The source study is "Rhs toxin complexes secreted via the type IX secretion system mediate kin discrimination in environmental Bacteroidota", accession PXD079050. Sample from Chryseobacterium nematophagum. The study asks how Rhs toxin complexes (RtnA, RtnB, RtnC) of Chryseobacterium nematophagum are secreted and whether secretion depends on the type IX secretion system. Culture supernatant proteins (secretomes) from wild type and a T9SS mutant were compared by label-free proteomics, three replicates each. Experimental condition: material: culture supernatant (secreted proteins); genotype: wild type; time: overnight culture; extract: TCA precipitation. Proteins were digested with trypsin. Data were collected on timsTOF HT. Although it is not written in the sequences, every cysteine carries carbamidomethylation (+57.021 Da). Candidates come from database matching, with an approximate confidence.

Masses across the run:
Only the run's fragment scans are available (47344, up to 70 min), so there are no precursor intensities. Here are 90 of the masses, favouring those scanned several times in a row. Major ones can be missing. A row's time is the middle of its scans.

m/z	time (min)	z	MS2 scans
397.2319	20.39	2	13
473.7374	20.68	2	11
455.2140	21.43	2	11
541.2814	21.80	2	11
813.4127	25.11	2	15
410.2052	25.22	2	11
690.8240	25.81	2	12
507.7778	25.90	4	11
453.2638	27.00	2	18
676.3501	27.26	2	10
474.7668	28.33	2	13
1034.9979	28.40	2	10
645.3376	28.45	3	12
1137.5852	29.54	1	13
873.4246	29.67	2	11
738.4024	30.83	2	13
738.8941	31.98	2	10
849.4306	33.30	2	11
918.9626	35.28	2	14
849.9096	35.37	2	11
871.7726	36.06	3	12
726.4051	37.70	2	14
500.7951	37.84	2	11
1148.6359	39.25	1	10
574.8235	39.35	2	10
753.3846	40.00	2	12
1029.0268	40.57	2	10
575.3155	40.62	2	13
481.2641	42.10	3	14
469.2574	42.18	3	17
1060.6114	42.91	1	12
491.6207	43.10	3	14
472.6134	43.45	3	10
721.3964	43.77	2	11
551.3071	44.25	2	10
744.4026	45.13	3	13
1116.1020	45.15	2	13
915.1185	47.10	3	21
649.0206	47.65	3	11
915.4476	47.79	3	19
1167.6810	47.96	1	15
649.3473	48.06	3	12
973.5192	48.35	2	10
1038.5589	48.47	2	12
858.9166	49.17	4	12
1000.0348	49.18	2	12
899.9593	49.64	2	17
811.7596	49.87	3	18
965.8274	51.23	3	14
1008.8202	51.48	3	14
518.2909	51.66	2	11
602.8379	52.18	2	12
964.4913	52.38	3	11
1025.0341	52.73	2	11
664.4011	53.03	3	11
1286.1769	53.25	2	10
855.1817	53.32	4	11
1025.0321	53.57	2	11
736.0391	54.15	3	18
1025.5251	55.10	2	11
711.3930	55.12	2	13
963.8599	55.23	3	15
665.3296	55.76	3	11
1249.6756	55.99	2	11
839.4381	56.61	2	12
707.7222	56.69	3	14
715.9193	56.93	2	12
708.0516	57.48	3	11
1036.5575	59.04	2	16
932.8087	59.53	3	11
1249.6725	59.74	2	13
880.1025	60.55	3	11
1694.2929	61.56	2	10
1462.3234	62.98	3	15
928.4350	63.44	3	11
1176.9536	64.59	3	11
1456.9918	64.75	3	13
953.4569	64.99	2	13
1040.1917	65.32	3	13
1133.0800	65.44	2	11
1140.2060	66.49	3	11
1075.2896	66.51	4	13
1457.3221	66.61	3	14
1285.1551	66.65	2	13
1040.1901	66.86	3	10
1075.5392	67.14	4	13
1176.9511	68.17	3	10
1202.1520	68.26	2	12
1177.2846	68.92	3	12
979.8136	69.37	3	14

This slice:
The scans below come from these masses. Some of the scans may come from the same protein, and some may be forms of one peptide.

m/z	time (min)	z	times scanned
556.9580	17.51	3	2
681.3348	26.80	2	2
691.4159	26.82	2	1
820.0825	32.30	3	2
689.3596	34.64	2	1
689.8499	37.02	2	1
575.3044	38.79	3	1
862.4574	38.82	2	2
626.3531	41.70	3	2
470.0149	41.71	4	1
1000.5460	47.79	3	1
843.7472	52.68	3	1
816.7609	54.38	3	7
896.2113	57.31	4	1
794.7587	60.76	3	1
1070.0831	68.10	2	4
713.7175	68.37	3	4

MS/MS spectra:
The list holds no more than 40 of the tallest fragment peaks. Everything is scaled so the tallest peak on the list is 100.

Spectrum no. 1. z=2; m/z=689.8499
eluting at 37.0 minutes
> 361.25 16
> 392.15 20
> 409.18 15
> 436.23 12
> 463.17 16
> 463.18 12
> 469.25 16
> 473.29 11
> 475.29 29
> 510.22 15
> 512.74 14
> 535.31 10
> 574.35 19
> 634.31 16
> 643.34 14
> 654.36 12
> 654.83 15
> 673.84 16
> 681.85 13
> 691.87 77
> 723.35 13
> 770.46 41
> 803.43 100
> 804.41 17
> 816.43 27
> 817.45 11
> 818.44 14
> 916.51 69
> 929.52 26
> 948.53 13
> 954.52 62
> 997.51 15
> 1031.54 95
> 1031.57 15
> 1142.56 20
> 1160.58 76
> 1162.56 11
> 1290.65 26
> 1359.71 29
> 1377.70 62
Possible identities: {"AFEDLNN(+0.98)VNTLK": "possible, 60%", "AFEDLN(+0.98)NVNTLK": "unlikely, 35%"}
From: Fructose-bisphosphate aldolase (D1632_02470, A0A3M7LDN2)
Peak annotations (best match):
- 361.25: y3
- 392.15: int. FED
- 463.18: b4
- 475.29: y4
- 574.35: y5
- 803.43: y7
- 916.51: y8
- 1031.54: y9
- 1142.56: y10-H2O
- 1160.58: y10

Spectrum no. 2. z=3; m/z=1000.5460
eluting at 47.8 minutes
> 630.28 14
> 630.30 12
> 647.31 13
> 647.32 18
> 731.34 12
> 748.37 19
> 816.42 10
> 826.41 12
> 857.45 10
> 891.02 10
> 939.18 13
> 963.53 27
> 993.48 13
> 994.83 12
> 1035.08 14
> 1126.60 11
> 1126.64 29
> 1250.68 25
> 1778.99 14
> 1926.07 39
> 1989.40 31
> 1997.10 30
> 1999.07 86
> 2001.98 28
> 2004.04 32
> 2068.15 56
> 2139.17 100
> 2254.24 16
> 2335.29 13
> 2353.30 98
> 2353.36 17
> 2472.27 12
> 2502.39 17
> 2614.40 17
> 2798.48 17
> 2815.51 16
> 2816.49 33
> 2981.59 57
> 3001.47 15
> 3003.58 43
Possible identities: {"AISNNFTIAAAFGNVHGVYKPGNVVLTPK": "probable, 90%"}
From: Fructose-bisphosphate aldolase (D1632_02470, A0A3M7LDN2)
Peak annotations:
- 630.28: b6-NH3
- 647.32: b6
- 731.34: b7-NH3
- 748.37: b7
- 963.53: y18++
- 1126.64: y22++
- 1250.68: y24++
- 1778.99: y17
- 1926.07: y18
- 1997.10: y19
- 2068.15: y20
- 2139.17: y21
- 2335.29: y23-H2O
- 2353.30: y23
- 2614.40: y25
- 2798.48: y27-NH3
- 2815.51: y27
- 2816.49: y27 isotope

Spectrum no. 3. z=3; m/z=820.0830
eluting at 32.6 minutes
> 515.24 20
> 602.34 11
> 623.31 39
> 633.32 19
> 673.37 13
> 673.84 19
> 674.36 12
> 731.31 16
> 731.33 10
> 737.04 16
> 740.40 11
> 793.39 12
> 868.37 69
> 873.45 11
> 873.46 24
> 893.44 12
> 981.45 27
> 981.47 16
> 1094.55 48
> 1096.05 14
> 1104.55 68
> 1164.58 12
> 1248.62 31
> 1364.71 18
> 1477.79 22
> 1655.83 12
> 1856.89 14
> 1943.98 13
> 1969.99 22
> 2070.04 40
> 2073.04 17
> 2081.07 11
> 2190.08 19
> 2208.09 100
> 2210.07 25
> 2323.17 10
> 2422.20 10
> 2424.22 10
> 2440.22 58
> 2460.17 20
Possible identities: {"HIHTLAEAYGATVILHTDHCAK": "confident, 99%"}
From: Fructose-bisphosphate aldolase (D1632_02470, A0A3M7LDN2)
Peak annotations:
- 515.24: y4
- 602.34: b5
- 633.32: b12++
- 673.37: b6
- 673.84: b13-H2O++
- 674.36: y12-H2O++
- 731.31: y6
- 793.39: y14++
- 868.37: y7
- 873.46: b8
- 893.44: y16++
- 981.45: y8
- 1094.55: y9
- 1096.05: y20-NH3++
- 1104.55: y20++
- 1164.58: b11
- 1364.71: b13
- 1477.79: b14
- 1856.89: y17
- 1943.98: b18
- 1969.99: y18
- 2081.07: b19
- 2190.08: y20-H2O
- 2208.09: y20

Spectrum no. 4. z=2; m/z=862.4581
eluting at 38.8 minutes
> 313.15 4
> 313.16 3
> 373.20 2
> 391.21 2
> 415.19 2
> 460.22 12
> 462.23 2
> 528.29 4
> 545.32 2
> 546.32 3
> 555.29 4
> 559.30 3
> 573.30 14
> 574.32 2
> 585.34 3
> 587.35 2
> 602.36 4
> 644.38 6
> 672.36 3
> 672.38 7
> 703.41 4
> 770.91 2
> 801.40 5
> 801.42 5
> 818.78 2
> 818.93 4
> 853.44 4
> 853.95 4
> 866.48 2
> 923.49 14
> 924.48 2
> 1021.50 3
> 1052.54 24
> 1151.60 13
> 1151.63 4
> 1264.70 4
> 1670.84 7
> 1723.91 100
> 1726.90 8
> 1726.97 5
Possible identities: {"SPGAFLVEGYTAEVKR": "confident, 99%"}
From: Peptidase C1A papain C-terminal domain-containing protein (D1632_06025, A0A3M7LAY4)
Peak annotations:
- 313.15: b4
- 460.22: b5
- 555.29: b6-H2O
- 573.30: b6
- 585.34: y5-NH3
- 602.36: y5
- 644.38: a7
- 672.38: b7
- 703.41: y6
- 801.42: b8
- 818.93: y15++
- 853.44: p-H2O++
- 853.95: p-NH3++
- 866.48: y7
- 923.49: y8
- 1021.50: b10
- 1052.54: y9
- 1151.60: y10
- 1264.70: y11
- 1723.91: p

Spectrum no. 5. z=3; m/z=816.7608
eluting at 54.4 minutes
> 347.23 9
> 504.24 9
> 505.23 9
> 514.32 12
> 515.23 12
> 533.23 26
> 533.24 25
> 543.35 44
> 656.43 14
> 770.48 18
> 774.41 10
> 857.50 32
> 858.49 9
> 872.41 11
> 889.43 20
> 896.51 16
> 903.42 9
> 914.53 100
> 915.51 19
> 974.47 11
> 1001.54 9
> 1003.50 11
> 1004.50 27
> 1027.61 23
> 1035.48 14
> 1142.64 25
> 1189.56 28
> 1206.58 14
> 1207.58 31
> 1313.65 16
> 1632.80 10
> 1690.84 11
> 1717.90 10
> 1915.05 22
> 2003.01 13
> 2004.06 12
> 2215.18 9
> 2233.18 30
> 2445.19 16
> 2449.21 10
Possible identities: no confident match
Part of the spectrum fits: TNPGYPIEYTAVNIGSNLPVTVK, charge 3, m/z 816.43; its peaks: y3 347.23, b5 533.23, y5 543.35, y6 656.43, y7 770.48, y8 857.50, b8 872.41, y9 914.53, y10 1027.61, b9 1035.48, y18 1915.05

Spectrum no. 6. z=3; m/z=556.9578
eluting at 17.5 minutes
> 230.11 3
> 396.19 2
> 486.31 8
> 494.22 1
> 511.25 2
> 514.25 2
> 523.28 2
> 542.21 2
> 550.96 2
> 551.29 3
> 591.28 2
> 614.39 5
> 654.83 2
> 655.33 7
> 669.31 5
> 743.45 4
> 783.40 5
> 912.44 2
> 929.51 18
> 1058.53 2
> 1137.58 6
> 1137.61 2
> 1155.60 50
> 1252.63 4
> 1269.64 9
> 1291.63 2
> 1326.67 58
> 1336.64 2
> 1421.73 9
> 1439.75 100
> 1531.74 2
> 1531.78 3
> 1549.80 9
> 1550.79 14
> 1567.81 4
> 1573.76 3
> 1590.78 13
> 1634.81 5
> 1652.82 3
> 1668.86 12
Possible identities: {"TQIGNPEGEEKPNKK": "confident, 99%"}
From: Fructose-bisphosphate aldolase (D1632_02470, A0A3M7LDN2)
Peak annotations:
- 230.11: b2
- 486.31: y4
- 523.28: y14+++
- 550.96: p-H2O+++
- 551.29: p-NH3+++
- 614.39: y5
- 654.83: y12-H2O++
- 655.33: y12-NH3++
- 743.45: y6
- 929.51: y8
- 1058.53: y9
- 1137.58: y10-H2O
- 1155.60: y10
- 1252.63: y11-NH3
- 1269.64: y11
- 1326.67: y12
- 1421.73: y13-H2O
- 1439.75: y13
- 1549.80: y14-H2O
- 1550.79: y14-NH3
- 1567.81: y14
- 1668.86: p

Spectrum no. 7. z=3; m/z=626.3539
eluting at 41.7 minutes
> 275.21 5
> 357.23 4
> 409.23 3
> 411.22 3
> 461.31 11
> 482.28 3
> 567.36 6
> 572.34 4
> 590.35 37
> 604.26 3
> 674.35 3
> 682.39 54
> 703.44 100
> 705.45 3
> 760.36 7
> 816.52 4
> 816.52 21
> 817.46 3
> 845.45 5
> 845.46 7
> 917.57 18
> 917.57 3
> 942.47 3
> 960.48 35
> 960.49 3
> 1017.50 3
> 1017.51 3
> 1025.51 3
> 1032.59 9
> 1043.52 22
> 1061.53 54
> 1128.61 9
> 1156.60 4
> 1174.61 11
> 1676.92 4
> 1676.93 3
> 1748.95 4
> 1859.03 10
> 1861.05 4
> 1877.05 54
Possible identities: {"TVRPLDYDTILESVKK": "confident, 99%"}
From: Pyruvate dehydrogenase complex E1 component subunit beta (D1631_06545, A0A3M7THD6)
Peak annotations:
- 275.21: y2
- 357.23: b3
- 461.31: y4
- 482.28: int. RPLD
- 567.36: b5
- 572.34: y5-H2O
- 590.35: y5
- 604.26: int. PLDYD
- 682.39: b6
- 703.44: y6
- 816.52: y7
- 817.46: a7
- 845.45: b7
- 917.57: y8
- 942.47: b8-H2O
- 960.48: b8
- 1032.59: y9
- 1043.52: b9-H2O
- 1061.53: b9
- 1156.60: b10-H2O
- 1174.61: b10
- 1676.92: y14
- 1877.05: p

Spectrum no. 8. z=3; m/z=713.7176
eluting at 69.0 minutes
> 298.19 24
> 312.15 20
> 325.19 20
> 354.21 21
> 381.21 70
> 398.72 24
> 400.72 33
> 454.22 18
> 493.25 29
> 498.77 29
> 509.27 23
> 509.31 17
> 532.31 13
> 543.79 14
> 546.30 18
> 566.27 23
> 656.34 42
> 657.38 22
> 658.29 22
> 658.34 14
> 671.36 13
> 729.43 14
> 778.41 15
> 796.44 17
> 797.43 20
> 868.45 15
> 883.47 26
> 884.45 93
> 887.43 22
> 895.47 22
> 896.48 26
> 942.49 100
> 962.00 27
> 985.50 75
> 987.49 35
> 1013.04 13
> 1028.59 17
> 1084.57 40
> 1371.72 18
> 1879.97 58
Possible identities: {"IFPAGVATGQLVTDIFQYAK": "probable, 90%"}
From: Fructose-bisphosphate aldolase (D1632_02470, A0A3M7LDN2)
Peak annotations:
- 381.21: y3
- 493.25: y8++
- 509.27: y4
- 656.34: y5
- 796.44: b9-H2O
- 884.45: y7
- 942.49: b10
- 985.50: y8
- 1084.57: y9

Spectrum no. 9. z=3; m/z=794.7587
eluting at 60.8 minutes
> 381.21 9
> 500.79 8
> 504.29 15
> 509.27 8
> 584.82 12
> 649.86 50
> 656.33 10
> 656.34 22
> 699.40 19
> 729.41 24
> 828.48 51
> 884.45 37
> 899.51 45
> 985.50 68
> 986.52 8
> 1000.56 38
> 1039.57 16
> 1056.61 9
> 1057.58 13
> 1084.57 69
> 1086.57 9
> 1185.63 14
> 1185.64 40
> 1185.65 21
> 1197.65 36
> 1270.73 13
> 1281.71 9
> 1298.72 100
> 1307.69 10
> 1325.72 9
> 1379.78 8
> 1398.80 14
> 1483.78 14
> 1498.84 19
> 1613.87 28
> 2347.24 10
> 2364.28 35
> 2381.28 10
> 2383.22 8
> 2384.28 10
Relative to scan 8, the neutral mass is about 243.12 Da heavier. Recurring here: scan 8's y3, y4, y5, y7, y8 and y9. Shifted by that mass: that scan's b10 to 1185.64 (b12 here).
Possible identities: {"SRIFPAGVATGQLVTDIFQYAK": "probable, 90%"}
From: Fructose-bisphosphate aldolase (D1632_02470, A0A3M7LDN2)
Peak annotations:
- 381.21: y3
- 500.79: b10++
- 504.29: b4
- 509.27: y4
- 649.86: b13++
- 656.34: y5
- 699.40: b14++
- 729.41: b7
- 828.48: b8
- 884.45: y7
- 899.51: b9
- 985.50: y8
- 1000.56: b10
- 1039.57: b11-H2O
- 1057.58: b11
- 1084.57: y9
- 1185.64: b12
- 1197.65: y10
- 1270.73: a13
- 1281.71: b13-NH3
- 1298.72: b13
- 1307.69: y11-H2O
- 1325.72: y11
- 1379.78: b14-H2O
- 1483.78: y13
- 1498.84: b15
- 1613.87: b16

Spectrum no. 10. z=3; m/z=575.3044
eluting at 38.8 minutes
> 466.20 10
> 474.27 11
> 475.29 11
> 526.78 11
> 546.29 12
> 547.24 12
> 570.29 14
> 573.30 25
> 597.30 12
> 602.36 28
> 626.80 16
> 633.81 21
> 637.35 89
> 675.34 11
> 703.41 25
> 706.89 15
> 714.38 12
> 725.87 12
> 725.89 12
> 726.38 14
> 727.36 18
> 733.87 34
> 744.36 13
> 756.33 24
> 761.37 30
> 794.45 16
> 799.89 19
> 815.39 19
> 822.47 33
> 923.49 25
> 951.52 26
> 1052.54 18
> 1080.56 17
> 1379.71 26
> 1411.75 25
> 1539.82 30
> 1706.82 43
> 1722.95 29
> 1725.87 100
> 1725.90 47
Same neutral mass as scan 4, at another charge and at about the same time. Recurring here: scan 4's b6, y5, y6, y8 and y9.
Possible identities: {"SPGAFLVEGYTAEVKR": "probable, 90%"}
From: Peptidase C1A papain C-terminal domain-containing protein (D1632_06025, A0A3M7LAY4)
Peak annotations:
- 526.78: y9++
- 546.29: y15+++
- 573.30: b6
- 602.36: y5
- 703.41: y6
- 923.49: y8
- 1052.54: y9
- 1411.75: y12
- 1539.82: y14

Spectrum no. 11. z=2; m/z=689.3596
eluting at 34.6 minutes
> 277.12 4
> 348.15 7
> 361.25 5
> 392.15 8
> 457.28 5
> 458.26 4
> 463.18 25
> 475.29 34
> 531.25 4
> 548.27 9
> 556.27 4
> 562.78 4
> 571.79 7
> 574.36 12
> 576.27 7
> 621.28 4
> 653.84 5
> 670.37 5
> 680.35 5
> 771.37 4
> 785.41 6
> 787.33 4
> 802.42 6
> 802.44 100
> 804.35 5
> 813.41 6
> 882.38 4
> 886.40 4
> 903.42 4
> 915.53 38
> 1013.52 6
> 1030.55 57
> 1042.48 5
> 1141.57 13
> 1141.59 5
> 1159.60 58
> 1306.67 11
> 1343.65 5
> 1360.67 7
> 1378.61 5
Possible identities: {"AFEDLNNVNTLK": "confident, 99%"}
From: Fructose-bisphosphate aldolase (D1632_02470, A0A3M7LDN2)
Peak annotations:
- 348.15: b3
- 361.25: y3
- 392.15: int. FED
- 457.28: y4-H2O
- 458.26: y8++
- 463.18: b4
- 475.29: y4
- 548.27: a5
- 571.79: y10-NH3++
- 574.36: y5
- 576.27: b5
- 653.84: y11++
- 680.35: p-H2O++
- 785.41: y7-NH3
- 787.33: b7-NH3
- 802.44: y7
- 804.35: b7
- 886.40: b8-NH3
- 903.42: b8
- 915.53: y8
- 1013.52: y9-NH3
- 1030.55: y9
- 1141.59: y10-H2O
- 1159.60: y10
- 1306.67: y11

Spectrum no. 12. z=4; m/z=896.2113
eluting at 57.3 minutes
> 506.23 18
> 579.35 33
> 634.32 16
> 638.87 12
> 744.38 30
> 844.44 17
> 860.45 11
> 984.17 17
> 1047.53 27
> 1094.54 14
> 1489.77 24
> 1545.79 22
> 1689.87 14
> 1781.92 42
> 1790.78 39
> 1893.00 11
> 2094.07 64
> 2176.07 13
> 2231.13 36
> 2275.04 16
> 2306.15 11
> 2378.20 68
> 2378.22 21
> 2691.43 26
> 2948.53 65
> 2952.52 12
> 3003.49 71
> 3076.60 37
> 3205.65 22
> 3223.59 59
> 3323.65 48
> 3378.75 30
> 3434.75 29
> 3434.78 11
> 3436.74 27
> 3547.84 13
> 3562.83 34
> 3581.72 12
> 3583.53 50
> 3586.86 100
Possible identities: {"FGTAEKPINFVFHGGSGSTLEEIREAIDYGVIK": "probable, 90%"}
From: Fructose-bisphosphate aldolase (D1632_02470, A0A3M7LDN2)
Peak annotations:
- 506.23: b5
- 579.35: y5
- 634.32: b6
- 638.87: y11++
- 744.38: y21+++
- 844.44: b8
- 1047.53: y20++
- 1545.79: b14
- 1689.87: b16
- 1893.00: y17
- 2094.07: y20
- 2231.13: y21
- 2306.15: b22
- 2378.20: y22
- 2948.53: y27
- 3003.49: b28
- 3076.60: y28
- 3205.65: y29
- 3223.59: b30
- 3434.75: y32

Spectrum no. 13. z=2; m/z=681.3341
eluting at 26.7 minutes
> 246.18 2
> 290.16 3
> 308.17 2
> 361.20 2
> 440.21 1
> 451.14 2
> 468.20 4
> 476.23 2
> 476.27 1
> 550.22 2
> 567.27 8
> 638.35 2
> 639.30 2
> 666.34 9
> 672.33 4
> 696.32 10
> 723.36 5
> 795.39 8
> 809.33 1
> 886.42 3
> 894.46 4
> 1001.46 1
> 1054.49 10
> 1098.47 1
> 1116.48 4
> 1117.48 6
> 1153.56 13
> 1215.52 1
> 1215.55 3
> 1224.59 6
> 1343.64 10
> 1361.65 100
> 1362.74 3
Possible identities: {"HAVCVVGYDDVK": "confident, 99%"}
From: Peptidase C1A papain C-terminal domain-containing protein (D1632_06025, A0A3M7LAY4)
Peak annotations:
- 246.18: y2
- 290.16: b3-H2O
- 308.17: b3
- 361.20: y3
- 440.21: a4
- 451.14: int. GYDD
- 468.20: b4
- 476.23: y4
- 567.27: b5
- 638.35: a6
- 639.30: y5
- 666.34: b6
- 672.33: p-H2O++
- 696.32: y6
- 723.36: b7
- 795.39: y7
- 886.42: b8
- 894.46: y8
- 1001.46: b9
- 1054.49: y9
- 1098.47: b10-H2O
- 1116.48: b10
- 1153.56: y10
- 1215.55: b11
- 1224.59: y11
- 1361.65: p

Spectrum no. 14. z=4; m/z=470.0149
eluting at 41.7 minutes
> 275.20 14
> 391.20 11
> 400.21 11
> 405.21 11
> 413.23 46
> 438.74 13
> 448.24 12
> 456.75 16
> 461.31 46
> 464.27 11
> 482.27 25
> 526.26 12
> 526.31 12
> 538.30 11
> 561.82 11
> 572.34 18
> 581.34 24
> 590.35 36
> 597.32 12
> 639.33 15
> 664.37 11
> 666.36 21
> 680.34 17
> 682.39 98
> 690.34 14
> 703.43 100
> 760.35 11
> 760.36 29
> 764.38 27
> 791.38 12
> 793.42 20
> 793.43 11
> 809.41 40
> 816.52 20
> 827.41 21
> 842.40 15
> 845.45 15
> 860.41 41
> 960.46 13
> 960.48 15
Same neutral mass as scan 7, in a different charge state and at about the same time. Recurring here: that scan's b6, b7, b8, y2, y4, y5, y6 and y7.
Possible identities: {"TVRPLDYDTILESVKK": "confident, 99%"}
From: Pyruvate dehydrogenase complex E1 component subunit beta (D1631_06545, A0A3M7THD6)
Peak annotations:
- 275.20: y2
- 461.31: y4
- 482.27: int. RPLD
- 572.34: y5-H2O
- 590.35: y5
- 664.37: b6-H2O
- 682.39: b6
- 703.43: y6
- 793.42: b14-NH3++
- 816.52: y7
- 845.45: b7
- 960.48: b8

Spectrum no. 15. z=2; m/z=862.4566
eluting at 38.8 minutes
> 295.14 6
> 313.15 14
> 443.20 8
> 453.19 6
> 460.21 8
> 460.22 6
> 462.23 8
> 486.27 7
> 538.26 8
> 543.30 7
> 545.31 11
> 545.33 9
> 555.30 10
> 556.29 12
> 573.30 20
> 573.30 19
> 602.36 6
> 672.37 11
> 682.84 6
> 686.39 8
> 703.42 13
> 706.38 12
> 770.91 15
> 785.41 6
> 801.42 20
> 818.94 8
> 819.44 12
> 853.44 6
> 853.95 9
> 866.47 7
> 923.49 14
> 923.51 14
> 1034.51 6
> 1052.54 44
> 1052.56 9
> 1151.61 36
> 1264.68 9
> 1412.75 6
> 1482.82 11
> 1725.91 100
Same precursor as scan 4 and at about the same time. The peaks in common include that scan's y5, y6, y7, y8, y9, y10, y11 and y15++.
Possible identities: {"SPGAFLVEGYTAEVKR": "confident, 99%"}
From: Peptidase C1A papain C-terminal domain-containing protein (D1632_06025, A0A3M7LAY4)
Peak annotations:
- 295.14: b4-H2O
- 313.15: b4
- 460.21: b5
- 486.27: int. PGAFL
- 555.30: b6-H2O
- 573.30: b6
- 602.36: y5
- 672.37: b7
- 686.39: y6-NH3
- 703.42: y6
- 706.38: y12++
- 801.42: b8
- 818.94: y15++
- 819.44: y15++ isotope
- 853.44: p-H2O++
- 853.95: p-NH3++
- 866.47: y7
- 923.49: y8
- 1034.51: y9-H2O
- 1052.54: y9
- 1151.61: y10
- 1264.68: y11
- 1482.82: y13

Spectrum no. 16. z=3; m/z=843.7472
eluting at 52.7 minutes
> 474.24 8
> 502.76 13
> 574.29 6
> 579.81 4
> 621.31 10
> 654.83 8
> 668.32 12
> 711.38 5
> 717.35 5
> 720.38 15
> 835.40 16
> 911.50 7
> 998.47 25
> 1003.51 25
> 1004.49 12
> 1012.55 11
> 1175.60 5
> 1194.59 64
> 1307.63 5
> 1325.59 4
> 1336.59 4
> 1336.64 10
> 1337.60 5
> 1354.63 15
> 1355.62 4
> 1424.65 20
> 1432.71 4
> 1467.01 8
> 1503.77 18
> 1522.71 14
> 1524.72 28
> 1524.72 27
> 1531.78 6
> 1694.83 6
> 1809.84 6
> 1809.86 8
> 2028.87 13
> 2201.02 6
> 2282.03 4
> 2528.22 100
Possible identities: {"IKAPDWTVTYCPVYDVFNANR": "confident, 99%"}
From: Peptidase C1A papain C-terminal domain-containing protein (D1632_06025, A0A3M7LAY4)
Peak annotations:
- 474.24: y4
- 574.29: int. PVYDV
- 621.31: y5
- 668.32: b11++
- 711.38: b6
- 720.38: y6
- 835.40: y7
- 911.50: b8
- 998.47: y8
- 1012.55: b9
- 1175.60: b10
- 1194.59: y10
- 1336.59: y11-H2O
- 1337.60: y11-NH3
- 1354.63: y11
- 1432.71: b12
- 1503.77: a13
- 1531.78: b13
- 1694.83: b14
- 1809.84: b15

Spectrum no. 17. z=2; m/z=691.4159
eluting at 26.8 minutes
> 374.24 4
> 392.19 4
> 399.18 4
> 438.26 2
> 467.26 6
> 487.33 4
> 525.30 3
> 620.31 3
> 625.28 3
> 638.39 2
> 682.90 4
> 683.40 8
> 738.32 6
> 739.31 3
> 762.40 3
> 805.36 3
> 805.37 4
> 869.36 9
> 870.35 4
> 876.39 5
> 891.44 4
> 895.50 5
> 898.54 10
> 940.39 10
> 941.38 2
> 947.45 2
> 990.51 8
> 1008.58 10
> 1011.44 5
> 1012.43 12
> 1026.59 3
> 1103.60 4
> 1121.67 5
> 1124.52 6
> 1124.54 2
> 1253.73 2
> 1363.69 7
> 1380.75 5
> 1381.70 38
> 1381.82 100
Possible identities: {"KNIQPNTVILNK": "confident, 99%"}
From: T9SS C-terminal target domain-containing protein (D1632_10390, A0A3M7LD37)
Peak annotations:
- 374.24: y3
- 467.26: b4-NH3
- 487.33: y4
- 682.90: p-NH3++
- 895.50: b8
- 898.54: y8
- 1008.58: b9
- 1026.59: y9
- 1121.67: b10
- 1253.73: y11
- 1381.82: p
Probably co-isolated: ANALAAMNNSM(+15.99)TR, charge 2, m/z 690.82; its peaks: y6 738.32, y7 869.36, y9 1011.44, y10 1124.52

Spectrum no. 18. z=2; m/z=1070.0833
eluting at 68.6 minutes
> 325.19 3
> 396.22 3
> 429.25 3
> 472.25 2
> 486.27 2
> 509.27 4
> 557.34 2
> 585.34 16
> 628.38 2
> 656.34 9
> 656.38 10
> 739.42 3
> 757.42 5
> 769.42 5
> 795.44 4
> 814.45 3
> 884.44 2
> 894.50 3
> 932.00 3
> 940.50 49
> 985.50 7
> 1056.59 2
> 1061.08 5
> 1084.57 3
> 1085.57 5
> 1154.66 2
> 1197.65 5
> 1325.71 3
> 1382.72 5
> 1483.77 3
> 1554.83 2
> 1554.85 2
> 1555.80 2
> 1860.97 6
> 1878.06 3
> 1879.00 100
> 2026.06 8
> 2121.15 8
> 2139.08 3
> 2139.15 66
Same neutral mass as scan 8, at another charge and at about the same time. Recurring here: scan 8's y4, y5, y7, y8 and y9.
Possible identities: {"IFPAGVATGQLVTDIFQYAK": "confident, 99%"}
From: Fructose-bisphosphate aldolase (D1632_02470, A0A3M7LDN2)
Peak annotations:
- 325.19: int. PAGV
- 396.22: int. PAGVA
- 429.25: b4
- 486.27: b5
- 509.27: y4
- 585.34: b6
- 628.38: a7
- 656.34: y5
- 656.38: b7
- 739.42: b8-H2O
- 757.42: b8
- 769.42: y6
- 814.45: b9
- 884.44: y7
- 985.50: y8
- 1061.08: p-H2O++
- 1084.57: y9
- 1154.66: b12
- 1197.65: y10
- 1325.71: y11
- 1382.72: y12
- 1483.77: y13
- 1554.83: y14
- 1860.97: y18-H2O
- 1879.00: y18
- 2026.06: y19
- 2139.15: p

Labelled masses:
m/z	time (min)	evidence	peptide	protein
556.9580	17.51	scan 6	TQIGNPEGEEKPNKK	Fructose-bisphosphate aldolase (A0A3M7LDN2)
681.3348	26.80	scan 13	HAVCVVGYDDVK	Peptidase C1A papain C-terminal domain-containing protein (A0A3M7LAY4)
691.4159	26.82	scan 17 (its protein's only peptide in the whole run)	KNIQPNTVILNK	T9SS C-terminal target domain-containing protein (A0A3M7LD37) (rests on one peptide)
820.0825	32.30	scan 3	HIHTLAEAYGATVILHTDHCAK	Fructose-bisphosphate aldolase (A0A3M7LDN2)
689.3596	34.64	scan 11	AFEDLNNVNTLK	Fructose-bisphosphate aldolase (A0A3M7LDN2)
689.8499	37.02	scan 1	AFEDLNN(+0.98)VNTLK (site uncertain)	Fructose-bisphosphate aldolase (A0A3M7LDN2)
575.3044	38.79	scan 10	SPGAFLVEGYTAEVKR	Peptidase C1A papain C-terminal domain-containing protein (A0A3M7LAY4)
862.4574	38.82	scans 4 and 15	SPGAFLVEGYTAEVKR	Peptidase C1A papain C-terminal domain-containing protein (A0A3M7LAY4)
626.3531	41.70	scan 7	TVRPLDYDTILESVKK	Pyruvate dehydrogenase complex E1 component subunit beta (A0A3M7THD6)
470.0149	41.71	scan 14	TVRPLDYDTILESVKK	Pyruvate dehydrogenase complex E1 component subunit beta (A0A3M7THD6)
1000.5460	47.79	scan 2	AISNNFTIAAAFGNVHGVYKPGNVVLTPK	Fructose-bisphosphate aldolase (A0A3M7LDN2)
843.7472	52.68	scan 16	IKAPDWTVTYCPVYDVFNANR	Peptidase C1A papain C-terminal domain-containing protein (A0A3M7LAY4)
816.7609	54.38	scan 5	no label	-
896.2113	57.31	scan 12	FGTAEKPINFVFHGGSGSTLEEIREAIDYGVIK	Fructose-bisphosphate aldolase (A0A3M7LDN2)
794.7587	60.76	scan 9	SRIFPAGVATGQLVTDIFQYAK	Fructose-bisphosphate aldolase (A0A3M7LDN2)
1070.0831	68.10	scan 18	IFPAGVATGQLVTDIFQYAK	Fructose-bisphosphate aldolase (A0A3M7LDN2)
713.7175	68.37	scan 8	IFPAGVATGQLVTDIFQYAK	Fructose-bisphosphate aldolase (A0A3M7LDN2)

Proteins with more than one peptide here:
- Scans 1, 2, 3, 6, 8, 9, 11, 12 and 18: 7 peptides of Fructose-bisphosphate aldolase (D1632_02470, A0A3M7LDN2). These scans cover residues 2-23, 89-110, 208-236, 249-281, 309-323 and 345-356 of its 356 residues.
- Scans 4, 10, 13, 15 and 16: 3 peptides of Peptidase C1A papain C-terminal domain-containing protein (D1632_06025, A0A3M7LAY4). These scans cover residues 206-238 and 271-286 of its 292 residues.